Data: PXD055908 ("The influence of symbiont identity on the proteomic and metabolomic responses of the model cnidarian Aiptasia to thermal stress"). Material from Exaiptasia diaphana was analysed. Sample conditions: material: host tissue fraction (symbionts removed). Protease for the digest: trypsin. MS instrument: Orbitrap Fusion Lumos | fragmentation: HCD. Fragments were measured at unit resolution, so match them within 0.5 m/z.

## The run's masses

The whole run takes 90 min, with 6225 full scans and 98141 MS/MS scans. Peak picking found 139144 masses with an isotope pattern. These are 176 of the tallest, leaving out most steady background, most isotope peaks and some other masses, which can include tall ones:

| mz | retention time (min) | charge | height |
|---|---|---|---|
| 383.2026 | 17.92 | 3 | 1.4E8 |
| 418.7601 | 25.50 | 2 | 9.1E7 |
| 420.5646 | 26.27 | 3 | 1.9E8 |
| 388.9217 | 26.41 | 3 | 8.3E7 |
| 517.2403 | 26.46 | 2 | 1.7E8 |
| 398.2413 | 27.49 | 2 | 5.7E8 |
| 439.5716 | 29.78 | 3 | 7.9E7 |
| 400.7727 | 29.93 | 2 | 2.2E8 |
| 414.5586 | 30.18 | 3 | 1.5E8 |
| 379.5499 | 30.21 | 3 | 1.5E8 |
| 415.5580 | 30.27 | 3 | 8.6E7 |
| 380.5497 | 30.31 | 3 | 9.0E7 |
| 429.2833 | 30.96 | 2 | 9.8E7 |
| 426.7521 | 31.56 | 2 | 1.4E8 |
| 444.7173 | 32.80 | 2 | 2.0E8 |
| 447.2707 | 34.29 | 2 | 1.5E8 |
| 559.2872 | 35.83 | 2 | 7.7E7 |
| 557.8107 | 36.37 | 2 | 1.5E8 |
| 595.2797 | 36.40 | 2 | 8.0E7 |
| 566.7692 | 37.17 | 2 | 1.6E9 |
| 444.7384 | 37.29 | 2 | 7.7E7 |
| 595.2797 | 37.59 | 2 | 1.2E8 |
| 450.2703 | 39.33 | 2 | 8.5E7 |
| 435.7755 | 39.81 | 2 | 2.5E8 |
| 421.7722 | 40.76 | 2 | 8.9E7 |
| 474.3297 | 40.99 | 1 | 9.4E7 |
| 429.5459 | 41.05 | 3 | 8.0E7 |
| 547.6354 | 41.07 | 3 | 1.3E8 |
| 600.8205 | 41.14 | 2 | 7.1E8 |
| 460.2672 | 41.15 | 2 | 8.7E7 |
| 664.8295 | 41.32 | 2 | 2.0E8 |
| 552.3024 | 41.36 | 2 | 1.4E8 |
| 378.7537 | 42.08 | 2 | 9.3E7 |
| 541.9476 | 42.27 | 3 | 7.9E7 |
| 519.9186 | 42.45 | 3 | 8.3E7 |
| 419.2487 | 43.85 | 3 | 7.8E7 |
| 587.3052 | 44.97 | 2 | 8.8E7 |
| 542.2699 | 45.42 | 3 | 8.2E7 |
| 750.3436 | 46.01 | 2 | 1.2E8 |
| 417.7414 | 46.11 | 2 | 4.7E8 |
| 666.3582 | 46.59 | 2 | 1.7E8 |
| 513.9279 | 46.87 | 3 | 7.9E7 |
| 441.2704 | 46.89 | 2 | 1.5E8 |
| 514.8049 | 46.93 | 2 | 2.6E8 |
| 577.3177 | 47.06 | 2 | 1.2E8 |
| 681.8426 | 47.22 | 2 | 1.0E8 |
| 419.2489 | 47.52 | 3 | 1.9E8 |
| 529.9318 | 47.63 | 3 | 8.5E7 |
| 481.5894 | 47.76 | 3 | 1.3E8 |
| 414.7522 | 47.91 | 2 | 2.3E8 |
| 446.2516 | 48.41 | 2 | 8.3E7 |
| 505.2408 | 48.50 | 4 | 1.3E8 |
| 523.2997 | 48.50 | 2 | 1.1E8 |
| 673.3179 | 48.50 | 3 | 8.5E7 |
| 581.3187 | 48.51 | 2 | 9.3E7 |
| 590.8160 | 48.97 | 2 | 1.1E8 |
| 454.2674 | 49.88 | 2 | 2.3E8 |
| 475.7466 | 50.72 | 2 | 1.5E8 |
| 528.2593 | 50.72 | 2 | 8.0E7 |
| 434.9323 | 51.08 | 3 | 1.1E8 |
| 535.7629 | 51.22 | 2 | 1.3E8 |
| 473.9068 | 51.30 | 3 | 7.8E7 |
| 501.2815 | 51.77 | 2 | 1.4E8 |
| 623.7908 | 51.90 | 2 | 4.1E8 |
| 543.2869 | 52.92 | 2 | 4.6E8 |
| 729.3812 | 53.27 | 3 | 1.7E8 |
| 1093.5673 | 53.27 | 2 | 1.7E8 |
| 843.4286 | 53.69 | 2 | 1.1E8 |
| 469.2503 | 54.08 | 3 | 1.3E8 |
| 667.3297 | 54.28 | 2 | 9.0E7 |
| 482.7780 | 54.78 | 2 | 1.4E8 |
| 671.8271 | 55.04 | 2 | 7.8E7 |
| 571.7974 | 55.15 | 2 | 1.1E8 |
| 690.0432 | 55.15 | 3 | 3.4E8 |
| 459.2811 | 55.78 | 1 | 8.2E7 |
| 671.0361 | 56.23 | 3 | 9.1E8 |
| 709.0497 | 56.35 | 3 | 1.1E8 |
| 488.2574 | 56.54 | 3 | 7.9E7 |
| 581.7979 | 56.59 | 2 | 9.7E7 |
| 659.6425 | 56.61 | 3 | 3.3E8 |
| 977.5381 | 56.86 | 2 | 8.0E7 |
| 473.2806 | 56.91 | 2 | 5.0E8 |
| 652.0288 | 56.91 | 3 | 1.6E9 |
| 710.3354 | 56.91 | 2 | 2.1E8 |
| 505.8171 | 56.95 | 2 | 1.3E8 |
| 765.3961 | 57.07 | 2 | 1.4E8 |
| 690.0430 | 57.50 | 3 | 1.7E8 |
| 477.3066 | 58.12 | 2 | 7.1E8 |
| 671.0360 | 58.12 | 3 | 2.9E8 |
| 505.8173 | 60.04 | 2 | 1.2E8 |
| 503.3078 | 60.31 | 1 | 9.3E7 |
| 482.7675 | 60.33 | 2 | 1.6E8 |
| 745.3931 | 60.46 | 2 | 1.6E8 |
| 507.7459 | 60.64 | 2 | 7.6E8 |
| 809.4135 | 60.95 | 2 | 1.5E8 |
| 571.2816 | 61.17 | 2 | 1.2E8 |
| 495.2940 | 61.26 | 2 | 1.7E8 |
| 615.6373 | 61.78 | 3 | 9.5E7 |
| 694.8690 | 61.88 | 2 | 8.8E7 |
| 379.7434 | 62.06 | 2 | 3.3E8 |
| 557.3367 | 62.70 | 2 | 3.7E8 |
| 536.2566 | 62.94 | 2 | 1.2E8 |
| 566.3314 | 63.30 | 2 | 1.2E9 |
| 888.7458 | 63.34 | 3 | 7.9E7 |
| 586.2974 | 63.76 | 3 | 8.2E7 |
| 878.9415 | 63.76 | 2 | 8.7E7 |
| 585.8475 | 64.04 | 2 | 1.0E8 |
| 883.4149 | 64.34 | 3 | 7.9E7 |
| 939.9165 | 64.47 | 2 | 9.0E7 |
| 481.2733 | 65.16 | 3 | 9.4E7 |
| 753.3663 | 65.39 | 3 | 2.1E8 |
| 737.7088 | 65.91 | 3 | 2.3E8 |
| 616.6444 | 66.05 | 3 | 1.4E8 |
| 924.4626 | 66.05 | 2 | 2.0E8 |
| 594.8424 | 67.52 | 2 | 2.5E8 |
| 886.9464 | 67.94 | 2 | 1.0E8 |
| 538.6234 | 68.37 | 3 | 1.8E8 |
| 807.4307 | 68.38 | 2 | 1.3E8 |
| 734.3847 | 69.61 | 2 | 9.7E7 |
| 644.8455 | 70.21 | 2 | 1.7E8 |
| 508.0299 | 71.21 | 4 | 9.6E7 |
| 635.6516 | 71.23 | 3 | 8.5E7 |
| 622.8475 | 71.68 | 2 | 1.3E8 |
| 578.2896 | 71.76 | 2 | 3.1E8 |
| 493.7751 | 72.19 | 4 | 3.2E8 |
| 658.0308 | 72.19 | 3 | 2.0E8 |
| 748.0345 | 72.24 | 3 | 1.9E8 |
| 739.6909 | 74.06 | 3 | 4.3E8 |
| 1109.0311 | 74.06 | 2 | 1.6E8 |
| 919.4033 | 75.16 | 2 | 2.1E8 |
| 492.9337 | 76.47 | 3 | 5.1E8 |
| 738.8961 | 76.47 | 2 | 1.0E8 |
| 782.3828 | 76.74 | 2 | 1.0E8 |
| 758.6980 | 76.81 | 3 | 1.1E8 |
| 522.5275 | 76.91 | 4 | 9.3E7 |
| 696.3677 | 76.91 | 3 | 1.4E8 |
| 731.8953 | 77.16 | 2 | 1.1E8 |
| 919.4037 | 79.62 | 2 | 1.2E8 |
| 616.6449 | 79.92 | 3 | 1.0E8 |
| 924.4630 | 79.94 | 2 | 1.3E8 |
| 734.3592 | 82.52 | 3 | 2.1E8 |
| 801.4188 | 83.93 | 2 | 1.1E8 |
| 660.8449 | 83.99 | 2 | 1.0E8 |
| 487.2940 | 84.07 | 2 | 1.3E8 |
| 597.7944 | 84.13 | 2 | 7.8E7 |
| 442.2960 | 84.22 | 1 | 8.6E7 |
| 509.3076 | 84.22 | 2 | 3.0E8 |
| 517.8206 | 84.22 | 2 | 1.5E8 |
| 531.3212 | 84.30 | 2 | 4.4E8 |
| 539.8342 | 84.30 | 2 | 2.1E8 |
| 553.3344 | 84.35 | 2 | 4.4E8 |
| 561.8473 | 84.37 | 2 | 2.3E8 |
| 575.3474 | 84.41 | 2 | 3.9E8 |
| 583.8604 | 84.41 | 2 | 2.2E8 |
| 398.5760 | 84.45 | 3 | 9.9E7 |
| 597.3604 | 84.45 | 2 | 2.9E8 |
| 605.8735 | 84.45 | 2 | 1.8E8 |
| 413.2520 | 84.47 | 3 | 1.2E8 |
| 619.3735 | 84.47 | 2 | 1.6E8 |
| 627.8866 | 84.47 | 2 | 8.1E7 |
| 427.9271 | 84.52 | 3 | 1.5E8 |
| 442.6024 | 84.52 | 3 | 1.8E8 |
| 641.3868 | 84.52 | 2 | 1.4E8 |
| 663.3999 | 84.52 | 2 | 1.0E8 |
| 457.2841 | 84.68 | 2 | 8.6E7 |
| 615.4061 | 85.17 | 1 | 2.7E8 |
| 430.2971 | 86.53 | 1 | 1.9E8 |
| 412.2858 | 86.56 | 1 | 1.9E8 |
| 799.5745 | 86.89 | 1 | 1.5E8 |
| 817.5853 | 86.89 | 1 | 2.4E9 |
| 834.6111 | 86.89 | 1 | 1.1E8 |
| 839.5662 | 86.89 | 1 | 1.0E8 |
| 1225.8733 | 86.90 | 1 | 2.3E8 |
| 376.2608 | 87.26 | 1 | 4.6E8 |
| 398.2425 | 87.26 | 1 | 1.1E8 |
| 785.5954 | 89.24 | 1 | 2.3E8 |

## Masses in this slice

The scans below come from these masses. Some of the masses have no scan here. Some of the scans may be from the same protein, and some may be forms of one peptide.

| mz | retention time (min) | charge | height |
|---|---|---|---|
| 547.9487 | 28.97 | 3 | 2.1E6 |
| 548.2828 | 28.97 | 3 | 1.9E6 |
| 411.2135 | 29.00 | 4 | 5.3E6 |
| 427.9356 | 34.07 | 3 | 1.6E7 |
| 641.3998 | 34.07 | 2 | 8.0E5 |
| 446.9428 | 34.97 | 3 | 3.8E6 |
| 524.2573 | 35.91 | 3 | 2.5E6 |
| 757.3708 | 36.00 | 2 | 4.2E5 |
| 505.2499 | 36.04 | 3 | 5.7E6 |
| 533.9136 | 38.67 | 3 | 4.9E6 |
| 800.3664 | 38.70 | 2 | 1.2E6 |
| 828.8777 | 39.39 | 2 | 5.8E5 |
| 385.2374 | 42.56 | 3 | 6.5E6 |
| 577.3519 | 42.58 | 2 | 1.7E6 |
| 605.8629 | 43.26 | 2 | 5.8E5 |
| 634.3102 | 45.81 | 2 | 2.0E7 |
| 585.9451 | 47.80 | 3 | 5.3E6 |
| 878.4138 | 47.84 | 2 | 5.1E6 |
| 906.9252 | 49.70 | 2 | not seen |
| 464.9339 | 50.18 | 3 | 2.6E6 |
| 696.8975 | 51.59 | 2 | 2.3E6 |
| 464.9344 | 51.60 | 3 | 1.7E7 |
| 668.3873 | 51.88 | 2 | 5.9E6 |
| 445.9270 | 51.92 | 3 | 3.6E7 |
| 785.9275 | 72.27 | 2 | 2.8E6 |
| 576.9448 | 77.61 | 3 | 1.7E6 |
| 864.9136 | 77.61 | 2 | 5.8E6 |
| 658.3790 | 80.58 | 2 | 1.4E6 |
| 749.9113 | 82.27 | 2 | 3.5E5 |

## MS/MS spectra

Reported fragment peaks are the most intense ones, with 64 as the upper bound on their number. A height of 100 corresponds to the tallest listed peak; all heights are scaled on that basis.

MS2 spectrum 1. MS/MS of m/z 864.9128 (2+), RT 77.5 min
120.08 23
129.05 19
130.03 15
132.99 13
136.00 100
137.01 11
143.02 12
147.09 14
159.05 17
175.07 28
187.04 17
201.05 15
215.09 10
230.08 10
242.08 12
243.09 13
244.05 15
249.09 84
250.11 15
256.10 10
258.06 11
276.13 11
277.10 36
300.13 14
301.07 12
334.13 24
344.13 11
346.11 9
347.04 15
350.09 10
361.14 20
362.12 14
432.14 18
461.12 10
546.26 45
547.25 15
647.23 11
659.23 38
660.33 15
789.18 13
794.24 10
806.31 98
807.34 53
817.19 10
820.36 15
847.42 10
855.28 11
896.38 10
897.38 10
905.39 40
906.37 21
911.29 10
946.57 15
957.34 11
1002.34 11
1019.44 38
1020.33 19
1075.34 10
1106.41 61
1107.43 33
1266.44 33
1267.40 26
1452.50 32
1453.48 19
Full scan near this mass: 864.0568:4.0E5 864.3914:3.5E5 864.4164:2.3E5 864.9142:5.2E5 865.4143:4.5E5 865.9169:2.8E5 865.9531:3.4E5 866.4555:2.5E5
Assigned peaks: 120.08 -> Imm-F | 159.05 -> Imm-W | 175.07 -> y1 | 249.09 -> a2 | 277.10 -> b2 | 334.13 -> b3 | 344.13 -> y2-NH3 | 361.14 -> y2 | 432.14 -> y3 | 546.26 -> y4 | 547.25 -> y4+i | 659.23 -> y5 | 660.33 -> y5+i | 806.31 -> y6 | 807.34 -> y6+i | 905.39 -> y7 | 906.37 -> y7+i | 1019.44 -> y8 | 1020.33 -> y8+i | 1106.41 -> y9 | 1107.43 -> y9+i | 1266.44 -> y10 | 1267.40 -> y10+i | 1452.50 -> y12 | 1453.48 -> y12+i
Possible identities:
1. YLGEC(cam)SNVFINAWR: 99%
From: Uncharacterized protein (A0A913XSL4)

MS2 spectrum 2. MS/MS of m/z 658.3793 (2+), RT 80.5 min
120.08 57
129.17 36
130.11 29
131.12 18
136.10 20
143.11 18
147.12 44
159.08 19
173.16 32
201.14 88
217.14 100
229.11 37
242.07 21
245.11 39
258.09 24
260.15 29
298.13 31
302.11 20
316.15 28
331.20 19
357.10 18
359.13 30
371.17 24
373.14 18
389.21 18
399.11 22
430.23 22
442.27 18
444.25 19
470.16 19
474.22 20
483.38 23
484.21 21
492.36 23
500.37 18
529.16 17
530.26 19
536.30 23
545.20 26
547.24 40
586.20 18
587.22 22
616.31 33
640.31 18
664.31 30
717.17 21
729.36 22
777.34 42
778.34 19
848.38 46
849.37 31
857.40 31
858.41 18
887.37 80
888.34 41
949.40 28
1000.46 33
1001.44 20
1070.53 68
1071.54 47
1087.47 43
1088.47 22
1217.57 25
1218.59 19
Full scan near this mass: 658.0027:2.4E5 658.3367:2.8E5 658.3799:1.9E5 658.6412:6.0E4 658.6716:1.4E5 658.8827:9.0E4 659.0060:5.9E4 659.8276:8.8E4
Assigned peaks: 129.17 -> y1-H2O | 147.12 -> y1 | 201.14 -> a2 | 229.11 -> b2 | 242.07 -> y2-H2O | 260.15 -> y2 | 298.13 -> b3-H2O | 316.15 -> b3 | 373.14 -> y3 | 444.25 -> y8^2 | 474.22 -> y4 | 587.22 -> y5 | 729.36 -> b7 | 887.37 -> y8 | 888.34 -> y8+i | 1000.46 -> y9 | 1001.44 -> y9+i | 1087.47 -> y10 | 1088.47 -> y10+i
Possible identities:
1. DLSLGDQITLLK: 99%
From: Uncharacterized protein (A0A913X5L4)

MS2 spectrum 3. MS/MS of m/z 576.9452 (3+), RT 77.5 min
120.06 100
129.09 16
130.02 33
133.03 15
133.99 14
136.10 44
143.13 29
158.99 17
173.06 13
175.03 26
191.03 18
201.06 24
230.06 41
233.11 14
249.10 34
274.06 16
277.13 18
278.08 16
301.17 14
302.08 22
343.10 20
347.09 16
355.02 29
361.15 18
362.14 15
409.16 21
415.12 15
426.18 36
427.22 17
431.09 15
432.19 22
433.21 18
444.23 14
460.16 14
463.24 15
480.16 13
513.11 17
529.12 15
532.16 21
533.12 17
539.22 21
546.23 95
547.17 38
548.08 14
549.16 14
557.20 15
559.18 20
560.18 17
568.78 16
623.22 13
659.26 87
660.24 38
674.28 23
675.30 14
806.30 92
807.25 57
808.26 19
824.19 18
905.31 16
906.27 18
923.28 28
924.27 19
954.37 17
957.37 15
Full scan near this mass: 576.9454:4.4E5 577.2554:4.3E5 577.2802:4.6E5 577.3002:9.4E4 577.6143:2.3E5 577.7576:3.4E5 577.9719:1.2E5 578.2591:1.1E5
The same neutral mass as scan 1, in a different charge state and at about the same time. The peaks in common include scan 1's b2, y1, y2, y3, y4, y5 and y6.
Assigned peaks: 120.06 -> Imm-F | 136.10 -> Imm-Y | 158.99 -> Imm-W | 175.03 -> y1 | 249.10 -> a2 | 277.13 -> b2 | 343.10 -> y2-H2O | 361.15 -> y2 | 415.12 -> y3-NH3 | 432.19 -> y3 | 463.24 -> b4 | 546.23 -> y4 | 547.17 -> y4+i | 623.22 -> b5 | 659.26 -> y5 | 660.24 -> y5+i | 806.30 -> y6 | 807.25 -> y6+i | 824.19 -> b7 | 905.31 -> b8-H2O or y7 | 923.28 -> b8 | 924.27 -> b8+i
Possible identities:
1. YLGEC(cam)SNVFINAWR: 99%
From: Uncharacterized protein (A0A913XSL4)

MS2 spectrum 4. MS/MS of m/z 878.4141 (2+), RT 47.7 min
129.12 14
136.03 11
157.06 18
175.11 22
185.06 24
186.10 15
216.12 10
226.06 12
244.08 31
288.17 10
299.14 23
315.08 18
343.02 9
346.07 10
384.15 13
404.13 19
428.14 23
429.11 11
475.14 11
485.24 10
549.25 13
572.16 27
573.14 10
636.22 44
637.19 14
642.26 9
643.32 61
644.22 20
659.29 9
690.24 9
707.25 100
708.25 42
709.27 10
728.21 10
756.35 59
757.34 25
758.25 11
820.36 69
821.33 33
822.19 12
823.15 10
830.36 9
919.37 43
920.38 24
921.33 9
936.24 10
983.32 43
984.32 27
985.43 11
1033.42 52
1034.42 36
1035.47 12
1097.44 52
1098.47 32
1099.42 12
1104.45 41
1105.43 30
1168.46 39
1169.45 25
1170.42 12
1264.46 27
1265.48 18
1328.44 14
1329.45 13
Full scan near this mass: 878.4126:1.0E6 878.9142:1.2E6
Assigned peaks: 136.03 -> Imm-Y | 157.06 -> a2 or y1-H2O | 175.11 -> y1 | 185.06 -> b2 | 288.17 -> y2 | 299.14 -> b3 | 428.14 -> b4 | 549.25 -> y4 | 636.22 -> y5 | 637.19 -> y5+i | 642.26 -> b6-NH3 | 659.29 -> b6 | 690.24 -> y6-NH3 | 707.25 -> y6 | 708.25 -> y6+i | 820.36 -> y7 | 821.33 -> y7+i | 936.24 -> b8 | 983.32 -> y8 | 984.32 -> y8+i | 1097.44 -> y9 | 1098.47 -> y9+i | 1168.46 -> y10 | 1169.45 -> y10+i | 1328.44 -> y11 | 1329.45 -> y11+i
Possible identities:
1. IANEC(cam)ANYIASNM(ox)IR: 99%
From: Uncharacterized protein (A0A913XSL4)

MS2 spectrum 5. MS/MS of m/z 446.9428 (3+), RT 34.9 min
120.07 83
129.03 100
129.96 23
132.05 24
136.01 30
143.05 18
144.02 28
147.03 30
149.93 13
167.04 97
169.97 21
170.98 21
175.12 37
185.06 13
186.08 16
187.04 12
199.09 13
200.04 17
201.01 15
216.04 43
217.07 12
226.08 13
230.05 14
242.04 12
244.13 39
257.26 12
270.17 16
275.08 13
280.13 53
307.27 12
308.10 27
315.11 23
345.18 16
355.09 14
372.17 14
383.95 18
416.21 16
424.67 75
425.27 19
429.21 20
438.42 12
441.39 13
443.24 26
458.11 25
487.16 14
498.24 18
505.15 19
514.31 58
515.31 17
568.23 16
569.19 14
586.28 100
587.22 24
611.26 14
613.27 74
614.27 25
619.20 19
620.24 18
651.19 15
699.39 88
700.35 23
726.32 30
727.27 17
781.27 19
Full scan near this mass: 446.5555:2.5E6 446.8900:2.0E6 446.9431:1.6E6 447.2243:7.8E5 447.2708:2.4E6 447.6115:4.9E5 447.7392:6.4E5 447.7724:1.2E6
Assigned peaks: 129.03 -> y1-H2O | 147.03 -> y1 | 200.04 -> b2 | 226.08 -> y2-H2O | 244.13 -> y2 | 307.27 -> y6^2 or b6^2 | 372.17 -> y3 or b3 | 425.27 -> y4-H2O | 443.24 -> y4 | 514.31 -> y5 | 515.31 -> y5+i | 613.27 -> b6 or y6 | 726.32 -> b7 | 727.27 -> b7+i
Possible identities:
1. KAD(cam)LAGLVAAKPK: 30%
2. (cam)-KADLAGLVAAKPK: 15%
The peaks do not settle the modification site.
From: Uncharacterized protein (A0A913XSL4), if the peptide is right

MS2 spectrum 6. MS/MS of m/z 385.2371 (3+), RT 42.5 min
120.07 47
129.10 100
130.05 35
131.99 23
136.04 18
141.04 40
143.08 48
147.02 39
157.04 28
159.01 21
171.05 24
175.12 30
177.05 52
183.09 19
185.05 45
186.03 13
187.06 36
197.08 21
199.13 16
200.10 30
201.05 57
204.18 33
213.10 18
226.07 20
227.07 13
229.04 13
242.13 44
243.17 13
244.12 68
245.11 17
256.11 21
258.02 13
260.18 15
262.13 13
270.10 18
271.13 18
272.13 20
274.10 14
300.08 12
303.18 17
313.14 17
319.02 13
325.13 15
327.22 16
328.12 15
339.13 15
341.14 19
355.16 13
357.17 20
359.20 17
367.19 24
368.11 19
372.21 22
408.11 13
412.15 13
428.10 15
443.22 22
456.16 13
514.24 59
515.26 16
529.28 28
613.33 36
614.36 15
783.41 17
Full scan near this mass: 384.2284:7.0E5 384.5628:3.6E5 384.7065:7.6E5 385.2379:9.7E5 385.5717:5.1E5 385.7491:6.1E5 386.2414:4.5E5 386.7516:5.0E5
Assigned peaks: 129.10 -> y1-H2O | 147.02 -> y1 | 159.01 -> a2 | 187.06 -> b2 | 226.07 -> y2-H2O | 244.12 -> y2 | 262.13 -> b6-H2O^2 or y8^3 | 271.13 -> b6^2 | 272.13 -> a3 | 300.08 -> b3 | 372.21 -> y3 | 428.10 -> b5 | 443.22 -> y4 | 456.16 -> b10^2 | 514.24 -> y5 | 515.26 -> y5+i | 613.33 -> y6 | 614.36 -> y6+i | 783.41 -> y8
Possible identities:
1. ADLAGLVAAKPK: 99%
From: Uncharacterized protein (A0A913XSL4)

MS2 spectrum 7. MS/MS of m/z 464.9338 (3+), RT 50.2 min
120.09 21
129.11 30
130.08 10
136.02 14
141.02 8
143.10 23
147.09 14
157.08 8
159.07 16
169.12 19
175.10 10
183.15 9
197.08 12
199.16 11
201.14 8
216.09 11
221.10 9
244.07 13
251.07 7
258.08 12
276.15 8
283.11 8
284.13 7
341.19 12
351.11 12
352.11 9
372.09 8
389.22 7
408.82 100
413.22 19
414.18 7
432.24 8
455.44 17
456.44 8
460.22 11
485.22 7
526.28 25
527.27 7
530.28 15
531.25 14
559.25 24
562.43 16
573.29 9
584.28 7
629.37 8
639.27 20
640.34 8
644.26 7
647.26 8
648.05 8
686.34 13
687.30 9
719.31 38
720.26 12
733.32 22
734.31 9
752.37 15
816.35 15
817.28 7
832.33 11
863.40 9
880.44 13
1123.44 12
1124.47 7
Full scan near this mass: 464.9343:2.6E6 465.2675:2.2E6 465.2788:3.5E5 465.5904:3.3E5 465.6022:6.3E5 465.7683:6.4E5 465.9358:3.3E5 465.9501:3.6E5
Assigned peaks: 129.11 -> a2 or y1-H2O | 147.09 -> y1 | 157.08 -> b2 | 258.08 -> y2-H2O | 276.15 -> y2 | 413.22 -> y3 | 414.18 -> y3+i | 485.22 -> a5 | 526.28 -> y4 | 527.27 -> y4+i | 559.25 -> b10^2 | 562.43 -> y9^2 | 639.27 -> y5 | 640.34 -> y5+i | 647.26 -> y11^2 | 752.37 -> y6 | 863.40 -> y7-NH3 | 880.44 -> y7 | 1123.44 -> y9 | 1124.47 -> y9+i
Possible identities:
1. VGIGE(cam)QLILHEK: 70%
From: Uncharacterized protein (A0A913XSL4), if the peptide is right

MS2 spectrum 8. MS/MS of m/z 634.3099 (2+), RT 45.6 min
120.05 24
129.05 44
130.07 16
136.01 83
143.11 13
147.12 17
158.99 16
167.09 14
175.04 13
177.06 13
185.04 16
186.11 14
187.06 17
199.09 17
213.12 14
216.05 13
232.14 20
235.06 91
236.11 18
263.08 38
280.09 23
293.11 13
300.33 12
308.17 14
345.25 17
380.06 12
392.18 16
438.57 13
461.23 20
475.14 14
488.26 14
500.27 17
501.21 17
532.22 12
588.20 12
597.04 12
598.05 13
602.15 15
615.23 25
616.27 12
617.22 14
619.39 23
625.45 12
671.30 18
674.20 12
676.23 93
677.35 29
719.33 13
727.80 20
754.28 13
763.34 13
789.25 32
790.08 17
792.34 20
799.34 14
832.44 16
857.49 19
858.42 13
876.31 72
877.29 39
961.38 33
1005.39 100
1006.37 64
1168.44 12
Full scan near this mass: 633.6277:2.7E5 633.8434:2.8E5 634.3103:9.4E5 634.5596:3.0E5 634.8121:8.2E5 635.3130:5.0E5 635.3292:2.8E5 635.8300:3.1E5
Assigned peaks: 136.01 -> Imm-Y | 175.04 -> y1 | 232.14 -> y2 | 235.06 -> a2 | 263.08 -> b2 | 345.25 -> y3 | 392.18 -> b3 | 602.15 -> y5-NH3 | 625.45 -> precursor-H2O^2 | 676.23 -> y6 | 677.35 -> y6+i | 763.34 -> b7 | 789.25 -> y7 | 790.08 -> y7+i | 876.31 -> y8 | 877.29 -> y8+i | 1005.39 -> y9 | 1006.37 -> y9+i | 1168.44 -> y10
Possible identities:
1. VYESLGNC(cam)LGR: 99%
From: Uncharacterized protein (A0A913XSL4)

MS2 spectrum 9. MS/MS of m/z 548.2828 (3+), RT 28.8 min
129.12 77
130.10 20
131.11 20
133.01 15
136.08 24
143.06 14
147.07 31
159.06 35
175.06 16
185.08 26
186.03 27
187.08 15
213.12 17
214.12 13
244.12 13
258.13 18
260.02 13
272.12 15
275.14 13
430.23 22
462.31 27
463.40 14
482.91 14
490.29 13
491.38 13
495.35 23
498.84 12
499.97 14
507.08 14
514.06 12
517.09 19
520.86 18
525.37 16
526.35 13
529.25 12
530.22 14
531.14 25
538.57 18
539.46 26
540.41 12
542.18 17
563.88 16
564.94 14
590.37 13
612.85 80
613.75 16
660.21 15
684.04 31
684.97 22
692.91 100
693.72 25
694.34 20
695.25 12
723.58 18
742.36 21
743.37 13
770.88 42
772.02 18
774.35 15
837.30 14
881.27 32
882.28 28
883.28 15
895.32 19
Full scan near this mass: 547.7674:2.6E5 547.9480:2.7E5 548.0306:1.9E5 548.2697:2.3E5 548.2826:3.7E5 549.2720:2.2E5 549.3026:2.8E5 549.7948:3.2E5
Assigned peaks: 129.12 -> y1-H2O | 131.11 -> a2 | 147.07 -> y1 | 159.06 -> b2 | 275.14 -> y2 | 520.86 -> y9^2 | 542.18 -> precursor-H2O^3 | 612.85 -> y11^2 | 684.04 -> b13^2 or y12-H2O^2 | 692.91 -> y12^2 | 742.36 -> y13^2 | 770.88 -> y14^2 | 774.35 -> y7
Possible identities:
1. TGVC(cam)PSHESLGELKK at M+1: 99%
From: Uncharacterized protein (A0A913XSL4)

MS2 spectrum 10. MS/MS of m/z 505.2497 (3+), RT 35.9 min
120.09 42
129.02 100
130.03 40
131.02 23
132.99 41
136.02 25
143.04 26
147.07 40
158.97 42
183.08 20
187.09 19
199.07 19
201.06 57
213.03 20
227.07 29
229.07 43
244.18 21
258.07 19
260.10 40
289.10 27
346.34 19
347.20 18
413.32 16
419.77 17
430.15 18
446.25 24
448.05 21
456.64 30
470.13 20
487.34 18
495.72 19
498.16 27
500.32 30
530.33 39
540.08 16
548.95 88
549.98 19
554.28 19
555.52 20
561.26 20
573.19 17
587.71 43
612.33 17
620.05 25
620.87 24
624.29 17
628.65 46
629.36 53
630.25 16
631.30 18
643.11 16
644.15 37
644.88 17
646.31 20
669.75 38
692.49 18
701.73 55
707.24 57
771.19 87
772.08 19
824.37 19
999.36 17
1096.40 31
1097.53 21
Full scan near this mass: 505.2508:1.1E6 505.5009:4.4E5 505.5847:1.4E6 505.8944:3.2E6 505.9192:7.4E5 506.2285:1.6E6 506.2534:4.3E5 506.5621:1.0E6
Assigned peaks: 129.02 -> y1-H2O | 147.07 -> y1 | 158.97 -> b2 | 258.07 -> b3 | 260.10 -> y2 | 419.77 -> y11^3 | 446.25 -> y4 | 456.64 -> y8^2 | 500.32 -> y9^2 | 548.95 -> y10^2 | 554.28 -> b11-H2O^2 | 628.65 -> y11^2 | 646.31 -> y6 | 707.24 -> y13^2 | 999.36 -> y9 | 1096.40 -> y10 | 1097.53 -> y10+i
Possible identities:
1. TGVC(cam)PSHESLGELK: 99%
From: Uncharacterized protein (A0A913XSL4)

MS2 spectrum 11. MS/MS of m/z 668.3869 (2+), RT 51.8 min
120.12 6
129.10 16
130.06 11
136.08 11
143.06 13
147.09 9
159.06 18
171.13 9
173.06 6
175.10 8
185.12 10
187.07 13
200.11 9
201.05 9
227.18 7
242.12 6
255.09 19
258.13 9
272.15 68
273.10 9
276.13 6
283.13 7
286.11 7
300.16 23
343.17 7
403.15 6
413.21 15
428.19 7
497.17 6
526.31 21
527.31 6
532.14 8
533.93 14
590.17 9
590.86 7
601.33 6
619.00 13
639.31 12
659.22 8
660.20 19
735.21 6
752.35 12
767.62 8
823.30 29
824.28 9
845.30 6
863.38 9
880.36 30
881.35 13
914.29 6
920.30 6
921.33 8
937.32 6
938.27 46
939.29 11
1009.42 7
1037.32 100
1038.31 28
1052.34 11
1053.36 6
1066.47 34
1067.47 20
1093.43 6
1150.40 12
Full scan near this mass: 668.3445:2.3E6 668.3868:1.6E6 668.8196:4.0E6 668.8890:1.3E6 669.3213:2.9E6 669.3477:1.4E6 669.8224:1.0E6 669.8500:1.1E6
Assigned peaks: 129.10 -> a2 or y1-H2O | 147.09 -> y1 | 242.12 -> a3 | 258.13 -> y2-H2O | 276.13 -> y2 | 413.21 -> y3 | 428.19 -> a5 | 526.31 -> y4 | 527.31 -> y4+i | 533.93 -> y9^2 | 590.17 -> y10^2 | 619.00 -> y11^2 | 639.31 -> y5 | 659.22 -> precursor-H2O^2 | 752.35 -> y6 | 863.38 -> y7-NH3 | 880.36 -> y7 | 881.35 -> y7+i | 1009.42 -> y8 | 1066.47 -> y9 | 1067.47 -> y9+i
Possible identities:
1. VGIGEQLILHEK: 99%
From: Uncharacterized protein (A0A913XSL4)

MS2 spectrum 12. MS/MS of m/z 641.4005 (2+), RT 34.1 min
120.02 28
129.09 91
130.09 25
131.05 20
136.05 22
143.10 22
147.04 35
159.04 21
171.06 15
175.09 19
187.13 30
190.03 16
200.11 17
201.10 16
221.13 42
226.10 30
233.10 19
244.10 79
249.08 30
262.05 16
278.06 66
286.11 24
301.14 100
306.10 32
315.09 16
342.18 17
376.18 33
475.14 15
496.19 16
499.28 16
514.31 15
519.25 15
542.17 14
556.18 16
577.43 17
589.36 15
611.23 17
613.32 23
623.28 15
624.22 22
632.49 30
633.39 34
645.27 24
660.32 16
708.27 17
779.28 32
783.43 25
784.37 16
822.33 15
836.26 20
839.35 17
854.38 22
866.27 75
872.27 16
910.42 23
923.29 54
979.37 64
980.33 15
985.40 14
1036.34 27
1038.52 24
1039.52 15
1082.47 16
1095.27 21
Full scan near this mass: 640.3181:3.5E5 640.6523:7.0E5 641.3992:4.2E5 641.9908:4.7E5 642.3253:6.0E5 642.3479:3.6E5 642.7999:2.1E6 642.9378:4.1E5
Compared with scan 6, the neutral mass is about 128.10 Da heavier. Shared peaks include that scan's y1, y2, y5, y6 and y8. Moved by the same mass: that scan's b2 to 315.09 (b3 here), b5 to 556.18 (b6 here).
Assigned peaks: 129.09 -> y1-H2O | 147.04 -> y1 | 200.11 -> b2 | 226.10 -> y2-H2O | 244.10 -> y2 | 315.09 -> b3 | 496.19 -> y5-H2O | 499.28 -> b5 | 514.31 -> y5 | 556.18 -> b6 | 577.43 -> y12^2 | 613.32 -> y6 | 632.49 -> precursor-H2O^2 | 783.43 -> y8 | 784.37 -> y8+i | 822.33 -> b9-NH3 | 839.35 -> b9 | 854.38 -> y9 | 910.42 -> b10 | 1038.52 -> b11 | 1039.52 -> b11+i | 1082.47 -> y11
Possible identities:
1. KADLAGLVAAKPK: 99%
From: Uncharacterized protein (A0A913XSL4)

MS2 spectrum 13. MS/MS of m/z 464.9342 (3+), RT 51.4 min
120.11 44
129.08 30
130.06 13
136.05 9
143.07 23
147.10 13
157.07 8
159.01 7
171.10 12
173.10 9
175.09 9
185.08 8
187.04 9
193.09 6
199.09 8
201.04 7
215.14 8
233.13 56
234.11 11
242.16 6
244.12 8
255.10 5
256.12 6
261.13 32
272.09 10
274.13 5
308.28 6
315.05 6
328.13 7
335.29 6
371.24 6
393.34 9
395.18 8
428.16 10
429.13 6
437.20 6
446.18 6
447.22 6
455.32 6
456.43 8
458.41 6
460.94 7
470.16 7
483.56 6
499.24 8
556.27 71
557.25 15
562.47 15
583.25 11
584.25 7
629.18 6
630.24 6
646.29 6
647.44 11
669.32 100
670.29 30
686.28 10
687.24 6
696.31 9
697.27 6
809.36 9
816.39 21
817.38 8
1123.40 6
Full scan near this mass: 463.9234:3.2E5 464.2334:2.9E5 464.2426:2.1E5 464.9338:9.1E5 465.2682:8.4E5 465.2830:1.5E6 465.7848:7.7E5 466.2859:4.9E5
Assigned peaks: 129.08 -> a2 or y1-H2O | 147.10 -> y1 | 157.07 -> b2 | 242.16 -> a3 | 315.05 -> y2-H2O | 428.16 -> a5 | 470.16 -> y3 | 562.47 -> y9^2 | 583.25 -> y4 | 647.44 -> y11^2 | 696.31 -> y5 | 809.36 -> y6 | 1123.40 -> y9
Possible identities:
1. VGIGEQLILHE(cam)K: 25%
2. VGIGEQLILH(cam)EK: 15%
The peaks do not settle the modification site.
From: Uncharacterized protein (A0A913XSL4), if the peptide is right

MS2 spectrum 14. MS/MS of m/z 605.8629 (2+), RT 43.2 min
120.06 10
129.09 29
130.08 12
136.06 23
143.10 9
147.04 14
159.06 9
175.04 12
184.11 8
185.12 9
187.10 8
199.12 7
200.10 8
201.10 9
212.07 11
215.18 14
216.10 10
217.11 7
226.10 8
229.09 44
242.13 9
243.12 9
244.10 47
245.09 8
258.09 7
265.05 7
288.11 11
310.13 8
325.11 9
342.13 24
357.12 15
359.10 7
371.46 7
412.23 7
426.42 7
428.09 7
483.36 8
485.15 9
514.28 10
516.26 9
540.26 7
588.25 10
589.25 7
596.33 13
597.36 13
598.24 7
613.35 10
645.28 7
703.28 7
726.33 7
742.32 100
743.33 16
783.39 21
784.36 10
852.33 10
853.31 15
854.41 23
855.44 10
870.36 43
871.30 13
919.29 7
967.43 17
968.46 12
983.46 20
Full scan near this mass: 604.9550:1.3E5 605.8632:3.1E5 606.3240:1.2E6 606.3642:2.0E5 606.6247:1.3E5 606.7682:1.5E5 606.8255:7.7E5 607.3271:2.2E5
Assigned peaks: 129.09 -> y1-H2O | 147.04 -> y1 | 244.10 -> y2 | 357.12 -> b3 | 428.09 -> b4 | 485.15 -> b5 | 514.28 -> y5 | 596.33 -> y6-NH3 | 598.24 -> b6 | 613.35 -> y6 | 726.33 -> y7 | 783.39 -> y8 | 784.36 -> y8+i | 854.41 -> y9 | 855.44 -> y9+i | 967.43 -> b10 | 968.46 -> b10+i
Possible identities:
1. AD(cam)LAGLVAAKPK: 40%
2. (cam)-ADLAGLVAAKPK: 15%
The peaks do not settle the modification site.
From: Uncharacterized protein (A0A913XSL4), if the peptide is right

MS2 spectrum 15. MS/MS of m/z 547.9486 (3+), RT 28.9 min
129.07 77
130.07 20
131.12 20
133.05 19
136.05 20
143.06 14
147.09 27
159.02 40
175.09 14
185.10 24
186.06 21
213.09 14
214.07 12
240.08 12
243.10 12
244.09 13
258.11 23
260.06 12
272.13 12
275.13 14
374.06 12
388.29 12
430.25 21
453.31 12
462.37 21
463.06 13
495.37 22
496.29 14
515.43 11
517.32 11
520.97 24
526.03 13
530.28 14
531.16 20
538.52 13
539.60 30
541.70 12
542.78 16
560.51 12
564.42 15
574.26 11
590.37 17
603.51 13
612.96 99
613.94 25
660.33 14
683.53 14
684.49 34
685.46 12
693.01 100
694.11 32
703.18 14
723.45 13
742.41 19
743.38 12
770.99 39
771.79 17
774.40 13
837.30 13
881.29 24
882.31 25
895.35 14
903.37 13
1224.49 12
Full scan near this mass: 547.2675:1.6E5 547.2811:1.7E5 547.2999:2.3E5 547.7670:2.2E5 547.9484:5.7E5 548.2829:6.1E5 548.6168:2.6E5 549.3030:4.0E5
Against scan 10, this peptide measures about 128.10 Da heavier. Shared peaks include scan 10's b2 and y1. Shifted by that mass, divided by the ion's charge: that scan's y2 to 388.29 (y3 here), y4 to 574.26 (y5 here), y6 to 774.40 (y7 here), y8^2 to 520.97 (y9^2 here), y9^2 to 564.42 (y10^2 here).
Assigned peaks: 129.07 -> y1-H2O | 147.09 -> y1 | 159.02 -> b2 | 240.08 -> b3-H2O | 275.13 -> y2 | 388.29 -> y3 | 462.37 -> y12^3 | 495.37 -> y13^3 | 517.32 -> y4 | 520.97 -> y9^2 | 564.42 -> y10^2 | 574.26 -> y5 | 612.96 -> y11^2 | 684.49 -> b13^2 | 693.01 -> y12^2 | 742.41 -> y13^2 | 770.99 -> y14^2 | 774.40 -> y7 | 903.37 -> y8 | 1224.49 -> y11
Possible identities:
1. TGVC(cam)PSHESLGELKK: 99%
From: Uncharacterized protein (A0A913XSL4)

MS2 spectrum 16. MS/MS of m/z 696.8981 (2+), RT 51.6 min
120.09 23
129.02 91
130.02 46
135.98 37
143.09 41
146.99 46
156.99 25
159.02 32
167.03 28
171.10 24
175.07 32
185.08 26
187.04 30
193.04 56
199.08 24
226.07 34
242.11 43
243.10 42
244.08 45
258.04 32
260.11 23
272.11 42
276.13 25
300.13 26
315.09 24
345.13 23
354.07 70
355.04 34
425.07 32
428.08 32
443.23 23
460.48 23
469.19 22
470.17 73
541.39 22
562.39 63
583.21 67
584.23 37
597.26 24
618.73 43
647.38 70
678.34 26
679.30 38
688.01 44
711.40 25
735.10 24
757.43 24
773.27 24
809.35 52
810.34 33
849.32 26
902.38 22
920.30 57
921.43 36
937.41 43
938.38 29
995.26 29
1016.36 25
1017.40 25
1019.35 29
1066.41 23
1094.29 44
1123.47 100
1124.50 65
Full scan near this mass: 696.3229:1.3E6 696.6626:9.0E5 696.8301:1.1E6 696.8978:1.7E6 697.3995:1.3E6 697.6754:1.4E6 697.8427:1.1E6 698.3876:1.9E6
Relative to scan 11, this peptide measures about 57.02 Da heavier. The peaks in common include scan 11's y1 and y2. Moved by the same mass: that scan's y3 to 470.17, y4 to 583.21, y6 to 809.35, y7 to 937.41, y8 to 1066.41.
Assigned peaks: 129.02 -> a2 | 146.99 -> y1 | 156.99 -> b2 | 242.11 -> a3 | 276.13 -> y2 | 469.19 -> y7^2 | 470.17 -> y3 | 562.39 -> y9^2 | 583.21 -> y4 | 618.73 -> y10^2 | 647.38 -> y11^2 | 678.34 -> y5-H2O | 679.30 -> b7-H2O or y5-NH3 | 688.01 -> precursor-H2O^2 | 809.35 -> y6 | 937.41 -> y7 | 938.38 -> y7+i | 1066.41 -> y8 | 1123.47 -> y9 | 1124.50 -> y9+i
Possible identities:
1. VGIGEQLILH(cam)EK: 70%
From: Uncharacterized protein (A0A913XSL4), if the peptide is right

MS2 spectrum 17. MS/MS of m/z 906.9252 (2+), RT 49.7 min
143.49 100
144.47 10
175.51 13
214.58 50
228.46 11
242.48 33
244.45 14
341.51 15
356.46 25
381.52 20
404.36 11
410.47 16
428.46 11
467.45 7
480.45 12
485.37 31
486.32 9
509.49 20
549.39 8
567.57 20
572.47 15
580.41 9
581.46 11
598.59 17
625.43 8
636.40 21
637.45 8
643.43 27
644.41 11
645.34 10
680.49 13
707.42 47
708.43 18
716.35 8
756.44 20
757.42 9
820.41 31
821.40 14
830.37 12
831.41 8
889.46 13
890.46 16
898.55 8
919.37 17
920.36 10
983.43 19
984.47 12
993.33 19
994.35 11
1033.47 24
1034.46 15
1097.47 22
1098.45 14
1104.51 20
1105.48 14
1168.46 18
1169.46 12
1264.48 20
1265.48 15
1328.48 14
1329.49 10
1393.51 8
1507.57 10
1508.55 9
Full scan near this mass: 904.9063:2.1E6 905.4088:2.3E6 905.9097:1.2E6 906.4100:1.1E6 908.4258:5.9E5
Relative to scan 4, the neutral mass is about 57.02 Da heavier. Recurring here: that scan's y5, y6, y7, y8, y9, y10 and y11. Moved by the same mass: that scan's b2 to 242.48, b4 to 485.37, b6 to 716.35, b8 to 993.33.
Assigned peaks: 242.48 -> b2 | 467.45 -> b4-H2O | 485.37 -> b4 | 486.32 -> b4+i | 636.40 -> y5 | 637.45 -> y5+i | 707.42 -> y6 | 708.43 -> y6+i | 716.35 -> b6 | 820.41 -> y7 | 821.40 -> y7+i | 830.37 -> b7 | 831.41 -> b7+i | 983.43 -> y8 | 984.47 -> y8+i | 993.33 -> b8 | 994.35 -> b8+i | 1097.47 -> y9 | 1098.45 -> y9+i | 1168.46 -> y10 | 1169.46 -> y10+i | 1264.48 -> b11 | 1265.48 -> b11+i | 1328.48 -> y11 | 1329.49 -> y11+i | 1507.57 -> b13-H2O
Possible identities:
1. (cam)-IANEC(cam)ANYIASNM(ox)IR: 70%
From: Uncharacterized protein (A0A913XSL4), if the peptide is right

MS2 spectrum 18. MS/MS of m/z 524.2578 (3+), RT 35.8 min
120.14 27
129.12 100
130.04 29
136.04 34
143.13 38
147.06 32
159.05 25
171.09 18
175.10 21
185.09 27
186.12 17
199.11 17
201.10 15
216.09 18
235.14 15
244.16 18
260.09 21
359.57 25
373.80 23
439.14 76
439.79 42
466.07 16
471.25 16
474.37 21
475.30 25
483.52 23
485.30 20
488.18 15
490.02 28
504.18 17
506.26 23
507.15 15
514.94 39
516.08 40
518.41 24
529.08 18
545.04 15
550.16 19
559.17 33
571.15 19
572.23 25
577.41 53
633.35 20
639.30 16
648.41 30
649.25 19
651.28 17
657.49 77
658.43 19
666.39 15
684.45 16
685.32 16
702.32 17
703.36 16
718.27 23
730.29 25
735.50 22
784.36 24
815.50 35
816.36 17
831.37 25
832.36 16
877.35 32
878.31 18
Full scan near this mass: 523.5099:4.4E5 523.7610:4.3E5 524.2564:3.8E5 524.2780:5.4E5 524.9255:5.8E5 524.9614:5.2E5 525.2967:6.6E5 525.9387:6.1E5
Assigned peaks: 129.12 -> y1-H2O | 147.06 -> y1 | 159.05 -> b2 | 260.09 -> y2 | 485.30 -> y8^2 or y4-H2O | 514.94 -> b5 | 518.41 -> precursor-H2O^3 | 529.08 -> y9^2 | 577.41 -> y10^2 | 657.49 -> y11^2 | 735.50 -> y13^2
Possible identities:
1. TGVC(cam)PSHESLGE(cam)LK: 40%
2. TGVC(cam)PSHE(cam)SLGELK: 20%
The peaks do not settle the modification site.
From: Uncharacterized protein (A0A913XSL4), if the peptide is right

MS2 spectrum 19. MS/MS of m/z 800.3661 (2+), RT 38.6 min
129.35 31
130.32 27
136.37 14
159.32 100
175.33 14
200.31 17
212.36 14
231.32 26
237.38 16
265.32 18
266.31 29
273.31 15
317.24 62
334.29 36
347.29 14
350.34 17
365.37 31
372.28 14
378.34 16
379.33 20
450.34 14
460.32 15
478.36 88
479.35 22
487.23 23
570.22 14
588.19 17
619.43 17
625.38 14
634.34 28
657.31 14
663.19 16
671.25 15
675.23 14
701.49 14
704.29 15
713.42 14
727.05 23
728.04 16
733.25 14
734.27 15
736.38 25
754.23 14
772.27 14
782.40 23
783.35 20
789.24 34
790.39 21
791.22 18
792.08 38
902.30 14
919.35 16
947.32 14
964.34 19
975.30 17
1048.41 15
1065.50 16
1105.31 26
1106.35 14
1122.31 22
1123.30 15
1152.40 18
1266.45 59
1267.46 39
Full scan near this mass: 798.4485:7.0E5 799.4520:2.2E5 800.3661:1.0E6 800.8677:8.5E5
Assigned peaks: 159.32 -> Imm-W | 266.31 -> b2 | 334.29 -> y2 | 347.29 -> b3-H2O | 365.37 -> b3 | 450.34 -> a4 | 460.32 -> b4-H2O | 478.36 -> b4 | 479.35 -> b4+i | 733.25 -> y6-H2O | 734.27 -> y6-NH3 | 736.38 -> y12^2 | 964.34 -> b8 | 1065.50 -> b9 | 1122.31 -> y9 | 1123.30 -> y9+i | 1152.40 -> b10 | 1266.45 -> b11 | 1267.46 -> b11+i
Possible identities:
1. KHVLPNC(cam)DTSNWE: 99%
From: Uncharacterized protein (A0A913XSL4)

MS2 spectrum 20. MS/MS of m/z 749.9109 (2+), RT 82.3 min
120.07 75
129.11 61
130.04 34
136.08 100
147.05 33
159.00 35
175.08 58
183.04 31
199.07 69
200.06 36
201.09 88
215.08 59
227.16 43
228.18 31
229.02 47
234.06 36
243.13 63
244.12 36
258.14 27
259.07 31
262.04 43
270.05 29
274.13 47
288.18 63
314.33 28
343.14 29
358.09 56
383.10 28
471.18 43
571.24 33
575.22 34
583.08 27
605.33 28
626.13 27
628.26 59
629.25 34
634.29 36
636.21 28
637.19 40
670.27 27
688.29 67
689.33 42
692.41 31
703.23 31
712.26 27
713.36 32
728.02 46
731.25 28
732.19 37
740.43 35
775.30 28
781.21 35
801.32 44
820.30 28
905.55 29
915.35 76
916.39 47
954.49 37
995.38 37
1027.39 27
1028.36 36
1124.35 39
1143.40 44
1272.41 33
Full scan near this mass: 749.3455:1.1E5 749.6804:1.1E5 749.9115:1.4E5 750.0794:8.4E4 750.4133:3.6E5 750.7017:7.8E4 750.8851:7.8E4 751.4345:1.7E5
Assigned peaks: 175.08 -> y1 | 199.07 -> a2 | 227.16 -> b2 | 274.13 -> y2 | 471.18 -> b4 | 575.22 -> y5 | 670.27 -> y6-H2O or a6 | 688.29 -> y6 | 801.32 -> y7 | 915.35 -> y8 | 916.39 -> y8+i | 1143.40 -> y10
Possible identities:
1. LLEDINILADDVR: 99%
From: Uncharacterized protein (A0A913X7Y8)

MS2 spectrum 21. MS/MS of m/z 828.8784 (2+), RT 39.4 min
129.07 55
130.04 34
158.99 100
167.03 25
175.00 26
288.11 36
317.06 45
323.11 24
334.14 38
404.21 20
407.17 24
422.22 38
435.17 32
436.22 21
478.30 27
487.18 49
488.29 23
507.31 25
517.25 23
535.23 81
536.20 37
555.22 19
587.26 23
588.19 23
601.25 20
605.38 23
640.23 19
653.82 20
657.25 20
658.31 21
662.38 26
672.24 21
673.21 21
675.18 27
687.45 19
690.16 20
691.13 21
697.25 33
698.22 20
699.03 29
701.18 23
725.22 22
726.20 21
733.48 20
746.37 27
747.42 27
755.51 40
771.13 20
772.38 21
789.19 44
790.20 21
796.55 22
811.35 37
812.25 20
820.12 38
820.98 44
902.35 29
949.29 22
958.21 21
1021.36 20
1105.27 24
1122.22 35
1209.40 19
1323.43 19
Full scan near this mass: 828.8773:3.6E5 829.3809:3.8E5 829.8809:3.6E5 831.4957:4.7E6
Relative to scan 19, the neutral mass is about 57.02 Da heavier. Recurring here: that scan's y2 and y9. Shifted by that mass: that scan's b2 to 323.11, b3 to 422.22, b8 to 1021.36, b10 to 1209.40, b11 to 1323.43.
Assigned peaks: 158.99 -> Imm-W | 323.11 -> b2 | 334.14 -> y2 | 404.21 -> b3-H2O | 422.22 -> b3 | 507.31 -> a4 | 517.25 -> b4-H2O | 535.23 -> y4 or b4 | 605.38 -> b10^2 | 662.38 -> b11^2 | 746.37 -> b6 | 755.51 -> b12^2 | 820.12 -> precursor-H2O^2 | 1021.36 -> b8 | 1105.27 -> y9-NH3 or b9-NH3 | 1122.22 -> y9 | 1209.40 -> b10 | 1323.43 -> b11
Possible identities:
1. KH(cam)VLPNC(cam)DTSNWE: 75%
From: Uncharacterized protein (A0A913XSL4), if the peptide is right

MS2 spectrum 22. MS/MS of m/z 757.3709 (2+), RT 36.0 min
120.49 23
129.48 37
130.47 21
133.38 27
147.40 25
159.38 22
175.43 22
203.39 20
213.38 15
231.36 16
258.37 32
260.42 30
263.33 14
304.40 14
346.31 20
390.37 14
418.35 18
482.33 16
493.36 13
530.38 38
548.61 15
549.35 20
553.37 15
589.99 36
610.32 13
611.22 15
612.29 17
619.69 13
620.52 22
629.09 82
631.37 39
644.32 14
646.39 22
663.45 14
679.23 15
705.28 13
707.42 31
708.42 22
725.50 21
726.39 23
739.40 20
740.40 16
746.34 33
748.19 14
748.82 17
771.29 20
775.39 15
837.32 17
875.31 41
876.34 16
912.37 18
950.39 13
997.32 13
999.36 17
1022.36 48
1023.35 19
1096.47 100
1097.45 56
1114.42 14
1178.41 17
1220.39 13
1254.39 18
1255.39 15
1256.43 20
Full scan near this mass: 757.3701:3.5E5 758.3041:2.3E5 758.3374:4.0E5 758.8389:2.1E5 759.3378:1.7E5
The same neutral mass as scan 10, at another charge and at about the same time. Recurring here: scan 10's b2, b3, y1, y2, y6, y10 and y11^2.
Assigned peaks: 129.48 -> y1-H2O | 147.40 -> y1 | 159.38 -> b2 | 258.37 -> b3 | 260.42 -> y2 | 390.37 -> a4 | 418.35 -> b4 | 629.09 -> y11^2 | 646.39 -> y6 | 739.40 -> b7 | 748.82 -> precursor-H2O^2 | 775.39 -> y7 | 1096.47 -> y10 | 1097.45 -> y10+i
Possible identities:
1. TGVC(cam)PSHESLGELK: 99%
From: Uncharacterized protein (A0A913XSL4)

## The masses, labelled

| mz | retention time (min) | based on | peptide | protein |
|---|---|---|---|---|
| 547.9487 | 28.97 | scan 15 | TGVC(cam)PSHESLGELKK | Uncharacterized protein (A0A913XSL4) |
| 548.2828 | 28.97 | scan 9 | TGVC(cam)PSHESLGELKK at M+1 | Uncharacterized protein (A0A913XSL4) |
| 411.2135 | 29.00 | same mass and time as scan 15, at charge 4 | TGVC(cam)PSHESLGELKK | Uncharacterized protein (A0A913XSL4) |
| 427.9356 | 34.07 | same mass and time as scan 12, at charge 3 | KADLAGLVAAKPK | Uncharacterized protein (A0A913XSL4) |
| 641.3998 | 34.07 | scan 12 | KADLAGLVAAKPK | Uncharacterized protein (A0A913XSL4) |
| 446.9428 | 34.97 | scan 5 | KAD(cam)LAGLVAAKPK (only a guess) | Uncharacterized protein (A0A913XSL4), if the peptide is right |
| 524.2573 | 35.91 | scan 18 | TGVC(cam)PSHESLGE(cam)LK (only a guess) | Uncharacterized protein (A0A913XSL4), if the peptide is right |
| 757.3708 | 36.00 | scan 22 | TGVC(cam)PSHESLGELK | Uncharacterized protein (A0A913XSL4) |
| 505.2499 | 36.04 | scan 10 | TGVC(cam)PSHESLGELK | Uncharacterized protein (A0A913XSL4) |
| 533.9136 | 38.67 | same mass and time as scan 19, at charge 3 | KHVLPNC(cam)DTSNWE | Uncharacterized protein (A0A913XSL4) |
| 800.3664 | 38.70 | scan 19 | KHVLPNC(cam)DTSNWE | Uncharacterized protein (A0A913XSL4) |
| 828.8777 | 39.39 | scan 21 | KH(cam)VLPNC(cam)DTSNWE (uncertain) | Uncharacterized protein (A0A913XSL4), if the peptide is right |
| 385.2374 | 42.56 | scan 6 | ADLAGLVAAKPK | Uncharacterized protein (A0A913XSL4) |
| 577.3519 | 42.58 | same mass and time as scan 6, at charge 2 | ADLAGLVAAKPK | Uncharacterized protein (A0A913XSL4) |
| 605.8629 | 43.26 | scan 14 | AD(cam)LAGLVAAKPK (only a guess) | Uncharacterized protein (A0A913XSL4), if the peptide is right |
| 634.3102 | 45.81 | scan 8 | VYESLGNC(cam)LGR | Uncharacterized protein (A0A913XSL4) |
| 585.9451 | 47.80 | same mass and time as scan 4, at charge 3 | IANEC(cam)ANYIASNM(ox)IR | Uncharacterized protein (A0A913XSL4) |
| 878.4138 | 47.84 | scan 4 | IANEC(cam)ANYIASNM(ox)IR | Uncharacterized protein (A0A913XSL4) |
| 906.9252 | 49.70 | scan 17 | (cam)-IANEC(cam)ANYIASNM(ox)IR (uncertain) | Uncharacterized protein (A0A913XSL4), if the peptide is right |
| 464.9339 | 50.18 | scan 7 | VGIGE(cam)QLILHEK (uncertain) | Uncharacterized protein (A0A913XSL4), if the peptide is right |
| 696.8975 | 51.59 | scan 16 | VGIGEQLILH(cam)EK (uncertain) | Uncharacterized protein (A0A913XSL4), if the peptide is right |
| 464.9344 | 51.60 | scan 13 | VGIGEQLILHE(cam)K (only a guess) | Uncharacterized protein (A0A913XSL4), if the peptide is right |
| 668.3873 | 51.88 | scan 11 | VGIGEQLILHEK | Uncharacterized protein (A0A913XSL4) |
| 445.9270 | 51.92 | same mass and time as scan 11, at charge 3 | VGIGEQLILHEK | Uncharacterized protein (A0A913XSL4) |
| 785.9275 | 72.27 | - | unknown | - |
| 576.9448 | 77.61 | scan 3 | YLGEC(cam)SNVFINAWR | Uncharacterized protein (A0A913XSL4) |
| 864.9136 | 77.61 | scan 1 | YLGEC(cam)SNVFINAWR | Uncharacterized protein (A0A913XSL4) |
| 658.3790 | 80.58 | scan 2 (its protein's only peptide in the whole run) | DLSLGDQITLLK | Uncharacterized protein (A0A913X5L4) (rests on one peptide) |
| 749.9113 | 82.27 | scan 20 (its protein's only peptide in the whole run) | LLEDINILADDVR | Uncharacterized protein (A0A913X7Y8) (rests on one peptide) |

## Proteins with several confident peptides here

- Scans 1, 3, 4, 6, 8, 9, 10, 11, 12, 15, 19 and 22: 9 peptides of Uncharacterized protein (A0A913XSL4). These scans cover residues 28-41, 56-66, 81-107, 120-132, 138-152 and 205-217 of its 217 residues. Scans 5, 7, 13, 14, 16, 17, 18 and 21 may belong here too.